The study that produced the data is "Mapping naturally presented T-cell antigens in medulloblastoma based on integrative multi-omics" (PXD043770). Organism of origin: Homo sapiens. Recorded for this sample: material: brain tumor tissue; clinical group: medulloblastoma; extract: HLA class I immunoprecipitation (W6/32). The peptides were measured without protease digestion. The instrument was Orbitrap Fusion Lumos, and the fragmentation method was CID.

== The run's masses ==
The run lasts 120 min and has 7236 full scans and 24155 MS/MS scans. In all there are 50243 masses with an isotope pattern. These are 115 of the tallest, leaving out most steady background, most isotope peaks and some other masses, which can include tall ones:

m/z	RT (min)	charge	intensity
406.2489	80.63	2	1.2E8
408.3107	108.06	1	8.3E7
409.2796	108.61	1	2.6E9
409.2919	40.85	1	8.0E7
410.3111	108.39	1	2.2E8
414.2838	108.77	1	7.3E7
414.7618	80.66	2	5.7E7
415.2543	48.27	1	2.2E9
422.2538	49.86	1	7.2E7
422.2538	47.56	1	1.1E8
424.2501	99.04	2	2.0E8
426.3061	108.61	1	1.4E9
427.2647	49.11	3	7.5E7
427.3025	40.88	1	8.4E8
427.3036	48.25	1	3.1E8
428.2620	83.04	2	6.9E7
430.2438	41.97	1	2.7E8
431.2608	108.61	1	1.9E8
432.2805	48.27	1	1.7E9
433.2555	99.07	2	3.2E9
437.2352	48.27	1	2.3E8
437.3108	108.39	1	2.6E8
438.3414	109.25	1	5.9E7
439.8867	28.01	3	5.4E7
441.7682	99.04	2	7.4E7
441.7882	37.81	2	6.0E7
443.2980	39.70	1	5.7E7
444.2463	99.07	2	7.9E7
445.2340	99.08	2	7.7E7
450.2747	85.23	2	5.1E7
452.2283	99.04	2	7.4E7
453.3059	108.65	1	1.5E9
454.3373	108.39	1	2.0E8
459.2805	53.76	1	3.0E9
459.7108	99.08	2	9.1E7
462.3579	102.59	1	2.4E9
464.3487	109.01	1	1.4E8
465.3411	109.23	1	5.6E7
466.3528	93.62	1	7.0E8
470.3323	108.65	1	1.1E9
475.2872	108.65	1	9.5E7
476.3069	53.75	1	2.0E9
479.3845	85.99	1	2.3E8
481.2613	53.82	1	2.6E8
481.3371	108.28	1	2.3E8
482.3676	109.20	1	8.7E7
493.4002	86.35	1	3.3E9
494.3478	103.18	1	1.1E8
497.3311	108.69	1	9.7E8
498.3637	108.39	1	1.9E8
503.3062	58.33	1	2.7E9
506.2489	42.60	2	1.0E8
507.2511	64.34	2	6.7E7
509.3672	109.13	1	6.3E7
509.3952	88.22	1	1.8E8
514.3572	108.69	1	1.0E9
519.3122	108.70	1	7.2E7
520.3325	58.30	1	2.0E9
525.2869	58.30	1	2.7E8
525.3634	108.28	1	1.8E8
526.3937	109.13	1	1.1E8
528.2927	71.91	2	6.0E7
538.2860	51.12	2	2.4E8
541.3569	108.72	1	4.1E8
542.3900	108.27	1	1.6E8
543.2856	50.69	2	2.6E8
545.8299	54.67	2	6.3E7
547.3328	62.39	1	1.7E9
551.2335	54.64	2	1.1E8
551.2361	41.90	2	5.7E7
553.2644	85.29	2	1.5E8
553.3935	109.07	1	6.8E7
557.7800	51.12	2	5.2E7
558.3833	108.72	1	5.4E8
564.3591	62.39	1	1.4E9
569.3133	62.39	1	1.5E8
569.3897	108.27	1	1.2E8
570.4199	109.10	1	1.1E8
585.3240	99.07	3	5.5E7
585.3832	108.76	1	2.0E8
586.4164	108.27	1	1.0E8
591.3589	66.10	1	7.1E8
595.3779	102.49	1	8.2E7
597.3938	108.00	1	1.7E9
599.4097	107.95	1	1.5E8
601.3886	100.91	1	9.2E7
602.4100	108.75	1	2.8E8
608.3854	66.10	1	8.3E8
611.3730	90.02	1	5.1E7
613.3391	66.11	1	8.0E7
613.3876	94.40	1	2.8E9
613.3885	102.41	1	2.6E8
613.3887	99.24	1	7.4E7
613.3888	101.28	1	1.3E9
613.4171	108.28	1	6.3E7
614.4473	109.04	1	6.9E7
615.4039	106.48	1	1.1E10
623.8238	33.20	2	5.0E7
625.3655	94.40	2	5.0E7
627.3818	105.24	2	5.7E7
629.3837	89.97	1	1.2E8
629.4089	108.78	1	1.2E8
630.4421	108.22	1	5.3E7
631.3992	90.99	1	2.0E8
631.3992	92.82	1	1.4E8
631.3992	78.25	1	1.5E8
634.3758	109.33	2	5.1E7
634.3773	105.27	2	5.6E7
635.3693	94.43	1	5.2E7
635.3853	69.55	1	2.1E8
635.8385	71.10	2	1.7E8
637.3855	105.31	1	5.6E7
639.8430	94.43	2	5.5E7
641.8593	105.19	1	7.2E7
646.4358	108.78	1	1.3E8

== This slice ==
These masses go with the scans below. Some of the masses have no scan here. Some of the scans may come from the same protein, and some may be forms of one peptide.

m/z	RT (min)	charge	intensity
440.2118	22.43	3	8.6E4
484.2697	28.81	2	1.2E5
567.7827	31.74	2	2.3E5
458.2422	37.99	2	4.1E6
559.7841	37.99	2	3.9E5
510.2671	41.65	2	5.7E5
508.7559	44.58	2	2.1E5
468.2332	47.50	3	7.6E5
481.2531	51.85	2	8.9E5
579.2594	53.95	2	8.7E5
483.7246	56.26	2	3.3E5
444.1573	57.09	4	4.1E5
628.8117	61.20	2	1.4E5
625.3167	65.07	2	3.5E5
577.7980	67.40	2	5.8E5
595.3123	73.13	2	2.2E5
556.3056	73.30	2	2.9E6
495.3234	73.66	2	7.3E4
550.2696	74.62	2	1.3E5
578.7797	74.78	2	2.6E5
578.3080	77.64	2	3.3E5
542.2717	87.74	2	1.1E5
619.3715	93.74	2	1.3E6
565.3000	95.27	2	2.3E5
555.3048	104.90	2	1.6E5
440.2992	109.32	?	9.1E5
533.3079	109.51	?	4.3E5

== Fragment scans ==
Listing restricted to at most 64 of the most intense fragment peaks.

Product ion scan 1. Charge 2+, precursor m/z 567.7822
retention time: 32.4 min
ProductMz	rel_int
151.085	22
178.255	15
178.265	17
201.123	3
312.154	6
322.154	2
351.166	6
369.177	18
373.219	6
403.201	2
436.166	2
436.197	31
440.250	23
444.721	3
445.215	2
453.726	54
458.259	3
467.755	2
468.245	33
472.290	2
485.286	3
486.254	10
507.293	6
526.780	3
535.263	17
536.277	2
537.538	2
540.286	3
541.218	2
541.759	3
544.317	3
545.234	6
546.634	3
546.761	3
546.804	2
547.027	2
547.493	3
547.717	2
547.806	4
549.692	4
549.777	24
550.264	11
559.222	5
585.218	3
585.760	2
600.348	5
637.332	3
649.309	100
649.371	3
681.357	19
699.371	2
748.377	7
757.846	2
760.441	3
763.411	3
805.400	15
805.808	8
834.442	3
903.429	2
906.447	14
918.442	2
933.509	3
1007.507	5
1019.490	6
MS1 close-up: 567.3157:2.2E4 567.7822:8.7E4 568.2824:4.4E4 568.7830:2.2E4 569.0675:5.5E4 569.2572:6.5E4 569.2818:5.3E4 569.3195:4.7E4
Plausible peptides:
1. EVTGVNVNM[Oxidation]R, secure
Protein: Adenylate cyclase type 5 (ADCY5, O95622) (or a close relative)
Explained peaks: y2+ at 322.154, y3+ at 436.197, y4+ at 535.263, y5+ at 649.309, y6+ at 748.377, y7+ at 805.400, y7++ at 403.201, y8+ at 906.447, y8++ at 453.726, b5+ at 486.254, b7+ at 699.371, y8-H2O++ at 444.721, y8-NH3++ at 445.215, b3-H2O+ at 312.154, b4-H2O+ at 369.177, b5-H2O+ at 468.245, b7-H2O+ at 681.357, a2+ at 201.123, a5+ at 458.259

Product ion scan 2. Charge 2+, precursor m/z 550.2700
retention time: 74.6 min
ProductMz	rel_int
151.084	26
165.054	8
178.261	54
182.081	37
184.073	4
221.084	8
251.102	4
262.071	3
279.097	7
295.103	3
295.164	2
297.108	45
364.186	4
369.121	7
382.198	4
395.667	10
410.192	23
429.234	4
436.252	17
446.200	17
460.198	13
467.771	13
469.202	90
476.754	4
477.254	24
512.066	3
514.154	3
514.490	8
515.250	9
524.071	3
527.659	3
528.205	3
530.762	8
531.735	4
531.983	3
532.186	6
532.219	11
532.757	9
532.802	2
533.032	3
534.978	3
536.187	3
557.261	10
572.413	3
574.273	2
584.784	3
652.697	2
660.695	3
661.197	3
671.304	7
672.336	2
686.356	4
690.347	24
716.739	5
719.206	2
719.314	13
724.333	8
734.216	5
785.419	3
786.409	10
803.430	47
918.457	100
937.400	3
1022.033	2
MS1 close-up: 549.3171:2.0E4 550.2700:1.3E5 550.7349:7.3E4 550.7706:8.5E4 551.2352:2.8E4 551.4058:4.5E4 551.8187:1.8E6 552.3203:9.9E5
Plausible peptides:
1. VLSENFLDY, secure
Protein: E3 ubiquitin-protein ligase HECW1 (HECW1, Q76N89)
Explained peaks: y1+ at 182.081, y2+ at 297.108, y3+ at 410.192, y4+ at 557.261, y5+ at 671.304, b4+ at 429.234, b6+ at 690.347, b7+ at 803.430, b8+ at 918.457, y2-H2O+ at 279.097, b6-H2O+ at 672.336, b7-H2O+ at 785.419, b7-NH3+ at 786.409

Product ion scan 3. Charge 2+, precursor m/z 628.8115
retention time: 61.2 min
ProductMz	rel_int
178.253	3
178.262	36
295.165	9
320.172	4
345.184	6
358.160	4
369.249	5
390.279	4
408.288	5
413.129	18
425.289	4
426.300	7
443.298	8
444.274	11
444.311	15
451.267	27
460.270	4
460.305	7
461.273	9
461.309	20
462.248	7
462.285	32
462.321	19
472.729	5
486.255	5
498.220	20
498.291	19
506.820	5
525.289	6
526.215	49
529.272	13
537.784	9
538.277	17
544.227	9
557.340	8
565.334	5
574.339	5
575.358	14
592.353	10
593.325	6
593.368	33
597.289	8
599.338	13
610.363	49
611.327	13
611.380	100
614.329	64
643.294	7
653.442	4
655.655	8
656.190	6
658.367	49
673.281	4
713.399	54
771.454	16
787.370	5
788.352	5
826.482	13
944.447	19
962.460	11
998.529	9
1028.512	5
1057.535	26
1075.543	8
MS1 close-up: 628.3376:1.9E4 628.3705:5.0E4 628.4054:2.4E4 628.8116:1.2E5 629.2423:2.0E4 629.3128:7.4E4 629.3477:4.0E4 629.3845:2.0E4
Plausible peptides:
1. EEGDIVYRLY, secure
Protein: Volume-regulated anion channel subunit LRRC8A (LRRC8A, Q8IWT6)
Explained peaks: y2+ at 295.165, y3+ at 451.267, y4+ at 614.329, y5+ at 713.399, y6+ at 826.482, y8+ at 998.529, b5+ at 544.227, b6+ at 643.294, b8+ at 962.460, b9+ at 1075.543, b9++ at 538.277, b4-H2O+ at 413.129, b5-H2O+ at 526.215, b7-H2O+ at 788.352, b8-H2O+ at 944.447, b8-H2O++ at 472.729, b9-H2O+ at 1057.535, b9-H2O++ at 529.272

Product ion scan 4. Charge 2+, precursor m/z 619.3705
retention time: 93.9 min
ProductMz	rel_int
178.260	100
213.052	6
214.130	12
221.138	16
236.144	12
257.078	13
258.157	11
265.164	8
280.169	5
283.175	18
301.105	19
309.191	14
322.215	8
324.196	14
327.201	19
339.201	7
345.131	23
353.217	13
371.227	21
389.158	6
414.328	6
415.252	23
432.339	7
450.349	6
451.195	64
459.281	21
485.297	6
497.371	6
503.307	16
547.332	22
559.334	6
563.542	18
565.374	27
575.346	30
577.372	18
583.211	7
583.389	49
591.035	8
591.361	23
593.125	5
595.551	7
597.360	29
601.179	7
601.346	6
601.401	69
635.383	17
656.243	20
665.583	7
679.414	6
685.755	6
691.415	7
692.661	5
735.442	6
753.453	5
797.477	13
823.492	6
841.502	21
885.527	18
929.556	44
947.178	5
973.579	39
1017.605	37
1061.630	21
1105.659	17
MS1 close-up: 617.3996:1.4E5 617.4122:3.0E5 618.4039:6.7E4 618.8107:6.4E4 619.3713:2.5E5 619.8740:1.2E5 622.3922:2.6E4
Plausible peptides: none found

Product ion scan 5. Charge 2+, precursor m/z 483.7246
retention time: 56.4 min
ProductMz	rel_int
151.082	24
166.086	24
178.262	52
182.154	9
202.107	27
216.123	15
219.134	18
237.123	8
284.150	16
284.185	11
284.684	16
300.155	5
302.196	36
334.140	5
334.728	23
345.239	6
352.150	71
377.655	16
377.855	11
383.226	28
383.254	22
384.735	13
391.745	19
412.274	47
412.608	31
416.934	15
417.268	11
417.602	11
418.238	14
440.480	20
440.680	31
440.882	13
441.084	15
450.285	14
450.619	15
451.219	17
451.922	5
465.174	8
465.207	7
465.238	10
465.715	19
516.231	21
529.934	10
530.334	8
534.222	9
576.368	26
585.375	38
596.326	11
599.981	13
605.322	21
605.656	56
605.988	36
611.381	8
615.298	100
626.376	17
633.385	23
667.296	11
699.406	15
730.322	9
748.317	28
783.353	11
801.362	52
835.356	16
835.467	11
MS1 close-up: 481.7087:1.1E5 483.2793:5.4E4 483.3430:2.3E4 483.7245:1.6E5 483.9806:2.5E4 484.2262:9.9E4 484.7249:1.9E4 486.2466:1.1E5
Plausible peptides:
1. AEVDTVDAF, secure
Protein: Probable helicase senataxin (SETX, Q7Z333)
Explained peaks: y1+ at 166.086, y2+ at 237.123, y3+ at 352.150, y4+ at 451.219, y6+ at 667.296, b3+ at 300.155, b5+ at 516.231, b6+ at 615.298, b7+ at 730.322, b8+ at 801.362, y3-H2O+ at 334.140, b8-H2O+ at 783.353

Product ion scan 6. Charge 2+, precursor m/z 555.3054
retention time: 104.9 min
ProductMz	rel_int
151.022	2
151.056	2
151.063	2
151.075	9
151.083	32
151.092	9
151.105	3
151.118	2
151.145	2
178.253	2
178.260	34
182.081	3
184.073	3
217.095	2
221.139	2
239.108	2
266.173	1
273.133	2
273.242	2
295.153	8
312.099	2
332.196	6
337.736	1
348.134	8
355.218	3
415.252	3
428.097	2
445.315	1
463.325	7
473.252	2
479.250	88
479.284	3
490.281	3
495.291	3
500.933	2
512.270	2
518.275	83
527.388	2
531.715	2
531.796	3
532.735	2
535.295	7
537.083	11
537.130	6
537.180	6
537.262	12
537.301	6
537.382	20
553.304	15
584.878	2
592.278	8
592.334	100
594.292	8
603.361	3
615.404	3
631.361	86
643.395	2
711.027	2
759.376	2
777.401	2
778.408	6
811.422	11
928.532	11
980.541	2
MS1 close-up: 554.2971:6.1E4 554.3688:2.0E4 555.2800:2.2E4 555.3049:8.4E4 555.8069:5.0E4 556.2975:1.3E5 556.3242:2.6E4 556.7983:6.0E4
Plausible peptides:
1. AFLWLPSLY, secure
Protein: Integrin alpha-IIb (ITGA2B, P08514)
Explained peaks: y1+ at 182.081, y4+ at 479.250, y5+ at 592.334, y6+ at 778.408, b3+ at 332.196, b4+ at 518.275, b5+ at 631.361, b8+ at 928.532, a4+ at 490.281, a5+ at 603.361

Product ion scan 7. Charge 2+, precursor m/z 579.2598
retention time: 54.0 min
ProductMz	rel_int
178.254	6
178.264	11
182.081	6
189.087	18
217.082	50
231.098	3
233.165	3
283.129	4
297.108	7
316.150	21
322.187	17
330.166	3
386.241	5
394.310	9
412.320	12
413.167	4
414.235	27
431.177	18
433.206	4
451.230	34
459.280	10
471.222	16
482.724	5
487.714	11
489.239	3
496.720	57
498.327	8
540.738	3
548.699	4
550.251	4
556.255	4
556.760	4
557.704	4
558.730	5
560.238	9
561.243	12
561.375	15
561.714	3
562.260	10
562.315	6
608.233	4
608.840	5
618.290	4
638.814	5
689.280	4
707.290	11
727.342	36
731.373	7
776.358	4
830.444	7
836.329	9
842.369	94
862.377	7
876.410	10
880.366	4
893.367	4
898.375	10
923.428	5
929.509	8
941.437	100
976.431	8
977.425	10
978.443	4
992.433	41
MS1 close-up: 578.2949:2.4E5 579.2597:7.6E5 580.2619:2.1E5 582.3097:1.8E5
Plausible peptides:
1. SEVDFEERF, secure
Protein: Protein capicua homolog (CIC, Q96RK0)
Explained peaks: y2+ at 322.187, y3+ at 451.230, y5+ at 727.342, y6+ at 842.369, y7+ at 941.437, y7++ at 471.222, b2+ at 217.082, b3+ at 316.150, b4+ at 431.177, b6+ at 707.290, b7+ at 836.329, b8+ at 992.433, b8++ at 496.720, y4-H2O+ at 562.260, y7-H2O+ at 923.428, b4-H2O+ at 413.167, b5-H2O+ at 560.238, b6-H2O+ at 689.280, b8-H2O++ at 487.714, a2+ at 189.087

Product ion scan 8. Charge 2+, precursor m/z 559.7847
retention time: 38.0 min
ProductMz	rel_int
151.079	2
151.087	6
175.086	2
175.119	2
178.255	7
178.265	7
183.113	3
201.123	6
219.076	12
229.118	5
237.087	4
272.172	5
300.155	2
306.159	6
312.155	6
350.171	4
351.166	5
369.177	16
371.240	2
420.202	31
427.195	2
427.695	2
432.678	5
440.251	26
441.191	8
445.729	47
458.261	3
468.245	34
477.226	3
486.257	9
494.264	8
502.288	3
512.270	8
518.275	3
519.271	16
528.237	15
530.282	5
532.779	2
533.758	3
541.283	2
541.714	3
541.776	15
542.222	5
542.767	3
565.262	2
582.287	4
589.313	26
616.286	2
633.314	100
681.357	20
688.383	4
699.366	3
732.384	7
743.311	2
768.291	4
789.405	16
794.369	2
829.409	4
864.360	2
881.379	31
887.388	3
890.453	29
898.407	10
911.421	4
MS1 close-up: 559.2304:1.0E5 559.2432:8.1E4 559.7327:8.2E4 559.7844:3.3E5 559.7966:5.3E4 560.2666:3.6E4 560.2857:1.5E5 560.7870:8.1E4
Against scan 1, this peptide measures about 15.99 Da lighter. The peaks in common include scan 1's b5+ and b7+. Shifted by that mass: scan 1's y2+ to 306.159, y3+ to 420.202, y4+ to 519.271, y5+ to 633.314, y6+ to 732.384.
Plausible peptides:
1. EVTGVNVNMR, secure
Protein: Adenylate cyclase type 5 (ADCY5, O95622) (or a close relative)
Explained peaks: y1+ at 175.119, y2+ at 306.159, y3+ at 420.202, y4+ at 519.271, y5+ at 633.314, y6+ at 732.384, y7+ at 789.405, y8+ at 890.453, y8++ at 445.729, b2+ at 229.118, b5+ at 486.257, b7+ at 699.366, y5-NH3+ at 616.286, b3-H2O+ at 312.155, b4-H2O+ at 369.177, b5-H2O+ at 468.245, b6-H2O+ at 582.287, b7-H2O+ at 681.357, a2+ at 201.123, a5+ at 458.261

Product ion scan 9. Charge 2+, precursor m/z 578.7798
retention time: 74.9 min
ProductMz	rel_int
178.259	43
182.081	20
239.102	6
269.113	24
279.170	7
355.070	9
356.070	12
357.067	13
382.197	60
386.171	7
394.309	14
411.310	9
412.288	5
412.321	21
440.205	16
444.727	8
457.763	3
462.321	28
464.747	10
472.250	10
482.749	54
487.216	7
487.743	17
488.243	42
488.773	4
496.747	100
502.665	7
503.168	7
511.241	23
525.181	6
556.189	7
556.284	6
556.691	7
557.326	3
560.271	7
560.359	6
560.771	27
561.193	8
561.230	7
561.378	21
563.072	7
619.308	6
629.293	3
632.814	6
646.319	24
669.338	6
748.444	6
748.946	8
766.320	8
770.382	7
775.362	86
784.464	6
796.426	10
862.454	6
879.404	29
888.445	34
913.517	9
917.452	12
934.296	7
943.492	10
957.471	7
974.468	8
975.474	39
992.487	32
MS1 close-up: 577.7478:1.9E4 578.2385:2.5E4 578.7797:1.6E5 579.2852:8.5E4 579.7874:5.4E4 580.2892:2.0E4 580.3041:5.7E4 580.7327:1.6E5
Plausible peptides:
1. QEQFLELSY, secure
Protein: KH domain-containing, RNA-binding, signal transduction-associated protein 1 (KHDRBS1, Q07666)
Explained peaks: y1+ at 182.081, y2+ at 269.113, y3+ at 382.197, y4+ at 511.241, b3+ at 386.171, b5+ at 646.319, b6+ at 775.362, b7+ at 888.445, b8+ at 975.474, b5-NH3+ at 629.293, b8-H2O+ at 957.471

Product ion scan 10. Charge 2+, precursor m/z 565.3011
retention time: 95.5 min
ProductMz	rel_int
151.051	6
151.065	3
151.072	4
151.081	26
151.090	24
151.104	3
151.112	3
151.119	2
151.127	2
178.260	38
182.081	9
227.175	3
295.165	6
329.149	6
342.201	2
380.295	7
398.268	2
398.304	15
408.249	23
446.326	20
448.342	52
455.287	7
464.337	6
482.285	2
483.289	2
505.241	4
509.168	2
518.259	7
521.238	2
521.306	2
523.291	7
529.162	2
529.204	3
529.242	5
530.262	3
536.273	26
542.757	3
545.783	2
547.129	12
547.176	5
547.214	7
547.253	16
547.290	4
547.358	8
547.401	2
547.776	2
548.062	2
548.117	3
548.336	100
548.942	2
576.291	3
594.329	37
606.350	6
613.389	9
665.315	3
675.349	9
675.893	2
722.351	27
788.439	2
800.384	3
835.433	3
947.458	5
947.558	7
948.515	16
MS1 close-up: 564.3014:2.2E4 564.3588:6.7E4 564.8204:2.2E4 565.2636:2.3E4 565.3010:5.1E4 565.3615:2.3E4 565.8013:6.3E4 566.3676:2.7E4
Plausible peptides:
1. SFTTVWLIY, secure
Protein: ER lumen protein-retaining receptor 1 (KDELR1, P24390)
Explained peaks: y1+ at 182.081, y2+ at 295.165, y3+ at 408.249, y4+ at 594.329, b5+ at 536.273, b6+ at 722.351, b7+ at 835.433, b8+ at 948.515, b5-H2O+ at 518.259

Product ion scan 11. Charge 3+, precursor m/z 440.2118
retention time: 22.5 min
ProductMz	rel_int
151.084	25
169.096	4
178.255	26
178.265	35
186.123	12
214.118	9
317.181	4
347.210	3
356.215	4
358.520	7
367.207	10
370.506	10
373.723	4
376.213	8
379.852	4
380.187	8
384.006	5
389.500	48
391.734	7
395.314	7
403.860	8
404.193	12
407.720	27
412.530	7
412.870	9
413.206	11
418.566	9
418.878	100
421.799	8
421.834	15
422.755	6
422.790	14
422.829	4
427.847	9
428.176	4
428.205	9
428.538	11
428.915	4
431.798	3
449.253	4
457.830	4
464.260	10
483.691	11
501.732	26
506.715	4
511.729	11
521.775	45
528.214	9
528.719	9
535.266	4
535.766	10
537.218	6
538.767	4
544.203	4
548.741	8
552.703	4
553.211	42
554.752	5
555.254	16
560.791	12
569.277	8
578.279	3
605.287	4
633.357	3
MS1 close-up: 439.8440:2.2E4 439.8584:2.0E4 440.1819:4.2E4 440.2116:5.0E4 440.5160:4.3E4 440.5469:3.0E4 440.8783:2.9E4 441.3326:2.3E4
Plausible peptides:
1. M[Oxidation]EDIPGRGHKY, probable
Protein: Latexin (LXN, Q9BS40)
Explained peaks: y7++ at 407.720, y8++ at 464.260, y9++ at 521.775, b10++ at 569.277, p-CH4SO+++ at 418.878

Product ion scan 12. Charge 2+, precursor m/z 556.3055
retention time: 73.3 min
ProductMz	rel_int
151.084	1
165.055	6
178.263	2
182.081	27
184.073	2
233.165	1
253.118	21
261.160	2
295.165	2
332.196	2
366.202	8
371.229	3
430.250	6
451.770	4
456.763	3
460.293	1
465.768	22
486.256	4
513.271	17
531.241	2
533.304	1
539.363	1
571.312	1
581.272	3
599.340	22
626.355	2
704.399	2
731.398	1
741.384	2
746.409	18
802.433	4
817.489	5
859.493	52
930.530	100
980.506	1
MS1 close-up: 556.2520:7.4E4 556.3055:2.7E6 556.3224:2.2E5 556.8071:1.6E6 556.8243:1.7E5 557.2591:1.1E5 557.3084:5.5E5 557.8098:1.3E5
Plausible peptides:
1. KELDLFLAY, secure
Protein: Nuclear factor 1 B-type (NFIB, O00712)
Explained peaks: y1+ at 182.081, y2+ at 253.118, y3+ at 366.202, y4+ at 513.271, y5+ at 626.355, y6+ at 741.384, b3+ at 371.229, b4+ at 486.256, b5+ at 599.340, b6+ at 746.409, b7+ at 859.493, b7++ at 430.250, b8+ at 930.530, b8++ at 465.768, b8-H2O++ at 456.763, internal-LF-CO at 233.165, internal-LF at 261.160, internal-FLA at 332.196

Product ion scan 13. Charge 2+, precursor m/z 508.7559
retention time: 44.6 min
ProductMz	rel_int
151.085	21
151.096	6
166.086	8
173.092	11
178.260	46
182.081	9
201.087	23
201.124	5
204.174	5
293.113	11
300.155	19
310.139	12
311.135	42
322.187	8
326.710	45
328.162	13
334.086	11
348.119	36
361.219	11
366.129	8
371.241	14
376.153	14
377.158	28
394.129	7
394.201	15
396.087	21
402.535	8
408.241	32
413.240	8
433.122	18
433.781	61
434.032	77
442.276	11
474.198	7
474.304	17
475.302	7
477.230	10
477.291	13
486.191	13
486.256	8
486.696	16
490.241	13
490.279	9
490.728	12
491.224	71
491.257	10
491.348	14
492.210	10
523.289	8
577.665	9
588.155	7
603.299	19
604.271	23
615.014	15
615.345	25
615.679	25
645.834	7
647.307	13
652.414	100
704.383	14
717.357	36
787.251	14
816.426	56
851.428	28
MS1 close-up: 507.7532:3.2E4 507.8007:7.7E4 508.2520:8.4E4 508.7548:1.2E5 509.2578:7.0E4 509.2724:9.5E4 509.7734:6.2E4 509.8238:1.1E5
Plausible peptides:
1. AEVIVHSDF, secure
Protein: Immunoglobulin superfamily DCC subclass member 4 (IGDCC4, Q8TDY8)
Explained peaks: y1+ at 166.086, y5+ at 604.271, y6+ at 717.357, y7+ at 816.426, b2+ at 201.087, b3+ at 300.155, b4+ at 413.240, b8+ at 851.428, a2+ at 173.092

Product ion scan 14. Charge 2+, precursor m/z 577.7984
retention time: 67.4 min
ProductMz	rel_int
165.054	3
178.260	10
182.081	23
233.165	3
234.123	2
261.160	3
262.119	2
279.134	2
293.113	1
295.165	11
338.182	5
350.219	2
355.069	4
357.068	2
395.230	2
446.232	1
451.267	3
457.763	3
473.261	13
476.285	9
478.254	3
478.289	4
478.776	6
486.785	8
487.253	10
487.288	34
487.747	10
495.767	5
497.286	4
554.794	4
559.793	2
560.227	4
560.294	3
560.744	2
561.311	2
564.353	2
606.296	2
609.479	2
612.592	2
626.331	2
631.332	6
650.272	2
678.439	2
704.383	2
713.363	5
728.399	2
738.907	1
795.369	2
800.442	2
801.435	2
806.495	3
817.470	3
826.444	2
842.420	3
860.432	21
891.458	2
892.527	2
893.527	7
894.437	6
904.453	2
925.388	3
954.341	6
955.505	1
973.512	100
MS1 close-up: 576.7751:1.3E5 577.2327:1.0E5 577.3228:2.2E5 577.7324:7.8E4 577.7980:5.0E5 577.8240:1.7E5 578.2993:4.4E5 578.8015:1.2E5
Plausible peptides:
1. FLVHESFLY, secure
Protein: FLYWCH-type zinc finger-containing protein 1 (FLYWCH1, Q4VC44)
Explained peaks: y1+ at 182.081, y2+ at 295.165, y6+ at 795.369, y7+ at 894.437, b2+ at 261.160, b4+ at 497.286, b5+ at 626.331, b6+ at 713.363, b7+ at 860.432, b8+ at 973.512, b7-H2O+ at 842.420, b8-H2O+ at 955.505, b8-H2O++ at 478.254, a2+ at 233.165, internal-LVH at 350.219

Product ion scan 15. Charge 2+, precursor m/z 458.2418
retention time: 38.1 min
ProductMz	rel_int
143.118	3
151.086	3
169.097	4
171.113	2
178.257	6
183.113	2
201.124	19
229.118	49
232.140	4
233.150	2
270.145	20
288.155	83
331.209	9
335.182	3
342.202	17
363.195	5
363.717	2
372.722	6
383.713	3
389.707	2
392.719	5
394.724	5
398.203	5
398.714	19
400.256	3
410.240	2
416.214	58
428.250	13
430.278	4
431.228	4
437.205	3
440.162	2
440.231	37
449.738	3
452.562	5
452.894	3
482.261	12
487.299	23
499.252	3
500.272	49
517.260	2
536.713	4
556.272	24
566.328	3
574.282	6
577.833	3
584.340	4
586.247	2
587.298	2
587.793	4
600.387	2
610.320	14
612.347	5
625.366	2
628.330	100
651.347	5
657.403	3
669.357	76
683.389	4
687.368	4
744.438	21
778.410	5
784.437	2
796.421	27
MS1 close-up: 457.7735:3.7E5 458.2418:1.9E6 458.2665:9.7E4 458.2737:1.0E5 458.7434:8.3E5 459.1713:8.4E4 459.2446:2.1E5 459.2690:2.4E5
Plausible peptides:
1. VELGTQPAT, secure
Protein: Apolipoprotein A-II (APOA2, P02652)
Explained peaks: y3+ at 288.155, y4+ at 416.214, y5+ at 517.260, y6+ at 574.282, y7+ at 687.368, b2+ at 229.118, b3+ at 342.202, b5+ at 500.272, b6+ at 628.330, b8+ at 796.421, y3-H2O+ at 270.145, y4-H2O+ at 398.203, y5-H2O+ at 499.252, y6-H2O+ at 556.272, y7-H2O+ at 669.357, b5-H2O+ at 482.261, b6-H2O+ at 610.320, b8-H2O+ at 778.410, a2+ at 201.124, internal-LG-CO at 143.118, internal-PA at 169.097, internal-LG at 171.113

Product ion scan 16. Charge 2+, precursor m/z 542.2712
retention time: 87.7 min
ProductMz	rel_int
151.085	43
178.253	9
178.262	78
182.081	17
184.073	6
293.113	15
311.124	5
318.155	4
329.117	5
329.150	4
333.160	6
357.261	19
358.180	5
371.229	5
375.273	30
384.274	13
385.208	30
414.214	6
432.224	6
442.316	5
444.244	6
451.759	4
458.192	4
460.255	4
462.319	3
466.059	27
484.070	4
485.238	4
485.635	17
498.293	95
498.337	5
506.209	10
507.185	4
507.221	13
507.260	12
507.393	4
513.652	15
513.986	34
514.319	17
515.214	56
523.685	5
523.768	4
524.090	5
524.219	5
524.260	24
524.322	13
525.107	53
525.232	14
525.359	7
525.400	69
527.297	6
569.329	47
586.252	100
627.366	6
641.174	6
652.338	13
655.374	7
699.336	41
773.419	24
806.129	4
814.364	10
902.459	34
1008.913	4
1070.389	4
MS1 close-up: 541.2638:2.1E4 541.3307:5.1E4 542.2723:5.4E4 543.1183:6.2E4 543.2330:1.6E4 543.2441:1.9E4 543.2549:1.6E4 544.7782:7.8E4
Plausible peptides:
1. GVLDIAGFEY, secure
Protein: Unconventional myosin-VI (MYO6, Q9UM54)
Explained peaks: y1+ at 182.081, y2+ at 311.124, y3+ at 458.192, y4+ at 515.214, y5+ at 586.252, y6+ at 699.336, y7+ at 814.364, b4+ at 385.208, b5+ at 498.293, b6+ at 569.329, b8+ at 773.419, b9+ at 902.459, y2-H2O+ at 293.113

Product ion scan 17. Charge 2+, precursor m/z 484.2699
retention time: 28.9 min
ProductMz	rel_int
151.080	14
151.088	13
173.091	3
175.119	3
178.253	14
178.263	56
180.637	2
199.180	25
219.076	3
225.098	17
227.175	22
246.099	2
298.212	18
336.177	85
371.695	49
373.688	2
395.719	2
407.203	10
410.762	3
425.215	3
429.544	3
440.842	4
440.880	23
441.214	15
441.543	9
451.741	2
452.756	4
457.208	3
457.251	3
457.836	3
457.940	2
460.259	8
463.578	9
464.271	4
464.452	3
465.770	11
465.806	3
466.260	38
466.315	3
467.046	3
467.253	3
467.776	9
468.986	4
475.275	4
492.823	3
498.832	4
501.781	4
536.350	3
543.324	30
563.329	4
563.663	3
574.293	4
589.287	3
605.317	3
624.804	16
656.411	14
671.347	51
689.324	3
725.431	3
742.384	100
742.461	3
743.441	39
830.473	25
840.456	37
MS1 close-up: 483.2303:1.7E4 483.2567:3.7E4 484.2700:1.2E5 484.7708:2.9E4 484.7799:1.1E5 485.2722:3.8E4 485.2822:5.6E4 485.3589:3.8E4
Plausible peptides:
1. HSSLPGLTR, secure
Protein: DmX-like protein 2 (DMXL2, Q8TDJ6)
Explained peaks: y1+ at 175.119, y5+ at 543.324, y6+ at 656.411, y7+ at 743.441, y8+ at 830.473, b2+ at 225.098, b4+ at 425.215, y7-H2O+ at 725.431, b4-H2O+ at 407.203

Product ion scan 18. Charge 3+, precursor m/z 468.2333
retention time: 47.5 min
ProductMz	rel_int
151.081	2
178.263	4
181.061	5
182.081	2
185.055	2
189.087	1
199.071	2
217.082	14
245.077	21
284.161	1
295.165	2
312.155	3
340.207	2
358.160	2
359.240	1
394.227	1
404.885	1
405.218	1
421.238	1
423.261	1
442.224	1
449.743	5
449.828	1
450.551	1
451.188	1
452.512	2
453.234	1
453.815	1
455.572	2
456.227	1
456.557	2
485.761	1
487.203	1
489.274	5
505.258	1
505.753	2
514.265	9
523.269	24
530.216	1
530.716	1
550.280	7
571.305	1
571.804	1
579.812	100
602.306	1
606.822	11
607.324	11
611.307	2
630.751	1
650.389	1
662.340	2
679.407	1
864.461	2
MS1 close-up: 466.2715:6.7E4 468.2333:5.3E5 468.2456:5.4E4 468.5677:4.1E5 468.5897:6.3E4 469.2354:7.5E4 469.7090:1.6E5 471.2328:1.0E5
Plausible peptides:
1. DEIEEHNIKIY, secure
Protein: Septin-2 (SEPTIN2, Q15019)
Explained peaks: y1+ at 182.081, y2+ at 295.165, y3+ at 423.261, y5+ at 650.389, y6++ at 394.227, y8++ at 523.269, y9++ at 579.812, b2+ at 245.077, b3+ at 358.160, b4+ at 487.203, b10++ at 611.307, y7-H2O++ at 449.743, y8-H2O++ at 514.265, b10-H2O++ at 602.306, a2+ at 217.082

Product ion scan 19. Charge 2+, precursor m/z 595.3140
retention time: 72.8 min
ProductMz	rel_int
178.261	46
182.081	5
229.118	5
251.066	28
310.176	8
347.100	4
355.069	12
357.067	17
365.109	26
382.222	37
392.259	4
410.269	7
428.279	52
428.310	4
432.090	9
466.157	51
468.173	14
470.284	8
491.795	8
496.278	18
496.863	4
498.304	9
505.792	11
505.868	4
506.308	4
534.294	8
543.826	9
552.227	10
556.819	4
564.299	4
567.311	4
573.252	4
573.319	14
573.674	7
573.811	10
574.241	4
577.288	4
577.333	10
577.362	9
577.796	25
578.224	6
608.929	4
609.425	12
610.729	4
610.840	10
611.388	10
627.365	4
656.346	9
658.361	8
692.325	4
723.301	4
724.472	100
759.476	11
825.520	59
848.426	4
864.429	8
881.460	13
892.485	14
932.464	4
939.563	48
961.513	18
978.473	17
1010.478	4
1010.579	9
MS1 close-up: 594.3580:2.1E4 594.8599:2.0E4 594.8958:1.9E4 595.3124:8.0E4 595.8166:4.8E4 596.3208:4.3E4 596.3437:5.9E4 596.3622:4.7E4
Plausible peptides: none found

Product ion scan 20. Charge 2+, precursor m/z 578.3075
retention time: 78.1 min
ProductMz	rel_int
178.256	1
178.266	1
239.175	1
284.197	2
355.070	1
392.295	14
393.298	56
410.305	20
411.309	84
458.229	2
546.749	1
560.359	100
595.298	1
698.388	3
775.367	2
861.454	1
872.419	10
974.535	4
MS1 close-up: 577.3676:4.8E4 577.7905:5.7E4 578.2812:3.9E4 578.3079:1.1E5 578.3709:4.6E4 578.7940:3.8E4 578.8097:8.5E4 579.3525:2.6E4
Plausible peptides:
1. VALPPGYYLY, probable
Protein: Transmembrane protein 186 (TMEM186, Q96B77)
Explained peaks: y3+ at 458.229, y6+ at 775.367, y7+ at 872.419, b3+ at 284.197, b7+ at 698.388, b8+ at 861.454, b9+ at 974.535

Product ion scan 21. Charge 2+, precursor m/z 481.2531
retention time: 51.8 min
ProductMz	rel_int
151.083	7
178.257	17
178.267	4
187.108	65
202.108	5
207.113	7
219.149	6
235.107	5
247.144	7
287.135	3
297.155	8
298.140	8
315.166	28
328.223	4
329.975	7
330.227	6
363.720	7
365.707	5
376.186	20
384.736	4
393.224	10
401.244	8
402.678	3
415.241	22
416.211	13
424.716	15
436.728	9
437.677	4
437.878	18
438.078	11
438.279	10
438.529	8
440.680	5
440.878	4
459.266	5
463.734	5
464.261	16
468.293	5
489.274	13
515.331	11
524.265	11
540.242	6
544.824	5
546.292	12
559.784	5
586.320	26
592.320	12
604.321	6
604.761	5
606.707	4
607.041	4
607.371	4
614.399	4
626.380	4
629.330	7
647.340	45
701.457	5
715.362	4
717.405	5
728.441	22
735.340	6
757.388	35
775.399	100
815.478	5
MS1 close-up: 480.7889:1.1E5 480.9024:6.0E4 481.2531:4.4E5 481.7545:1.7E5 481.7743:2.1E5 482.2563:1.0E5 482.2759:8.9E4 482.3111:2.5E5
Plausible peptides:
1. FVELGTQPA, secure
Protein: Apolipoprotein A-II (APOA2, P02652)
Explained peaks: y2+ at 187.108, y3+ at 315.166, y4+ at 416.211, y6+ at 586.320, y7+ at 715.362, b2+ at 247.144, b3+ at 376.186, b4+ at 489.274, b5+ at 546.292, b6+ at 647.340, b7+ at 775.399, y3-H2O+ at 297.155, y3-NH3+ at 298.140, b6-H2O+ at 629.330, b7-H2O+ at 757.388, a2+ at 219.149, internal-GTQ at 287.135

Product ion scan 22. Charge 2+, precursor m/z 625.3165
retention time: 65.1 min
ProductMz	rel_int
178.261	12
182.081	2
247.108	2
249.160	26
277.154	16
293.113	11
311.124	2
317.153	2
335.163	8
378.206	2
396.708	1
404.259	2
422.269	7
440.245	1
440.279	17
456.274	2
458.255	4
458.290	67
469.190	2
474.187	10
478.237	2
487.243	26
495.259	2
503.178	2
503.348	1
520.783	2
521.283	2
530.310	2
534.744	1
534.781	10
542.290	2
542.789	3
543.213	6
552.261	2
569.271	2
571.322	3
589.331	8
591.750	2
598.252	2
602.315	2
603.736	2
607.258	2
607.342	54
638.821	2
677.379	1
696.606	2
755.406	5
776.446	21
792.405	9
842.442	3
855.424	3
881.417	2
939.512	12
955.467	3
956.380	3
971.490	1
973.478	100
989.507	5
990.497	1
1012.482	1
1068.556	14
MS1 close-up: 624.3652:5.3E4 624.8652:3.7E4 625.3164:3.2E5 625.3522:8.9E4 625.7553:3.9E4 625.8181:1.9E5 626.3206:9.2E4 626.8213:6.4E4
Plausible peptides:
1. YIPRFVYEY, secure
Protein: Anoctamin-3 (ANO3, Q9BYT9)
Explained peaks: y1+ at 182.081, y2+ at 311.124, y3+ at 474.187, y7+ at 973.478, y7++ at 487.243, b2+ at 277.154, b4+ at 530.310, b5+ at 677.379, b6+ at 776.446, b7+ at 939.512, b8+ at 1068.556, b8++ at 534.781, y2-H2O+ at 293.113, y7-H2O+ at 955.467, y7-H2O++ at 478.237, a2+ at 249.160, internal-PRFVYE at 792.405

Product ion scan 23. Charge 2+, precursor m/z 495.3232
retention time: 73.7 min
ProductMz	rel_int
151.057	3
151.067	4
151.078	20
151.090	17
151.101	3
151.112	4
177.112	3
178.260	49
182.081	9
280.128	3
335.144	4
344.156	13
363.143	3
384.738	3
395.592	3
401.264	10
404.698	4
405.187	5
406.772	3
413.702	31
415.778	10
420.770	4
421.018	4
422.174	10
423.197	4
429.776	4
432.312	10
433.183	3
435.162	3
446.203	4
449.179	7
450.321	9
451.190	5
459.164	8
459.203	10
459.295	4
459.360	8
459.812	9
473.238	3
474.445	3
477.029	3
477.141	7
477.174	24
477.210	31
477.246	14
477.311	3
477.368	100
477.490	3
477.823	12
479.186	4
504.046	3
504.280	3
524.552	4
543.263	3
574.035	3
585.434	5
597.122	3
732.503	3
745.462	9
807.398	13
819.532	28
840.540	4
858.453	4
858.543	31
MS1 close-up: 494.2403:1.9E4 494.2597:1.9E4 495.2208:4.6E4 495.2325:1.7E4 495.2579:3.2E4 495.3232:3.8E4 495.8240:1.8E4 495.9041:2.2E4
Plausible peptides:
1. VASFVKLIL, secure
Protein: Dual specificity mitogen-activated protein kinase kinase 6 (MAP2K6, P52564)
Explained peaks: y5+ at 585.434, y6+ at 732.503, y7+ at 819.532, b5+ at 504.280, b7+ at 745.462, b8+ at 858.543, b8++ at 429.776, y7-H2O++ at 401.264, b8-H2O+ at 840.540, b8-H2O++ at 420.770

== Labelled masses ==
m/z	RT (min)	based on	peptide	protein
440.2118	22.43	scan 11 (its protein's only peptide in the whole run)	M[Oxidation]EDIPGRGHKY	LXN (rests on one peptide)
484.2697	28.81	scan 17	HSSLPGLTR	DMXL2
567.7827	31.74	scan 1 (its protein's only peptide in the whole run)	EVTGVNVNM[Oxidation]R	ADCY5 (or a close relative) (rests on one peptide)
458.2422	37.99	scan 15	VELGTQPAT	APOA2
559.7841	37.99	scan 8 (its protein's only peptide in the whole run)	EVTGVNVNMR	ADCY5 (or a close relative) (rests on one peptide)
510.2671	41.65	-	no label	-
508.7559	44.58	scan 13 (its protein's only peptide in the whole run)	AEVIVHSDF	IGDCC4 (rests on one peptide)
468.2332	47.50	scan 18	DEIEEHNIKIY	SEPTIN2
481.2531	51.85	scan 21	FVELGTQPA	APOA2
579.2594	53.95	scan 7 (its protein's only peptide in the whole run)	SEVDFEERF	CIC (rests on one peptide)
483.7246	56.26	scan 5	AEVDTVDAF	SETX
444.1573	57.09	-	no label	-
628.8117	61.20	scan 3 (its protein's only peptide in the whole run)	EEGDIVYRLY	LRRC8A (rests on one peptide)
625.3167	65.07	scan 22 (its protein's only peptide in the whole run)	YIPRFVYEY	ANO3 (rests on one peptide)
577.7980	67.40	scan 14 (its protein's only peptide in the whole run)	FLVHESFLY	FLYWCH1 (rests on one peptide)
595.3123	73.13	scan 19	no label	-
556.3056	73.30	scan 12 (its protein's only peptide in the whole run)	KELDLFLAY	NFIB (rests on one peptide)
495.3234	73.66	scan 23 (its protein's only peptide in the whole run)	VASFVKLIL	MAP2K6 (rests on one peptide)
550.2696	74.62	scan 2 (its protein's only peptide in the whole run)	VLSENFLDY	HECW1 (rests on one peptide)
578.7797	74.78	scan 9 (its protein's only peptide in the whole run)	QEQFLELSY	KHDRBS1 (rests on one peptide)
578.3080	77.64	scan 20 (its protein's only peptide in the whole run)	VALPPGYYLY	TMEM186 (rests on one peptide)
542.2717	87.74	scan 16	GVLDIAGFEY	MYO6
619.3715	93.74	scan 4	no label	-
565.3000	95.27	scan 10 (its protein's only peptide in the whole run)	SFTTVWLIY	KDELR1 (rests on one peptide)
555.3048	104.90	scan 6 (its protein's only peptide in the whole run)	AFLWLPSLY	ITGA2B (rests on one peptide)
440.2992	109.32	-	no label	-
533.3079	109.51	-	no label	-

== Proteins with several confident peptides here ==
- Scans 15 and 21: 2 peptides of Apolipoprotein A-II (APOA2, P02652). These scans cover residues 90-99 of its 100 residues.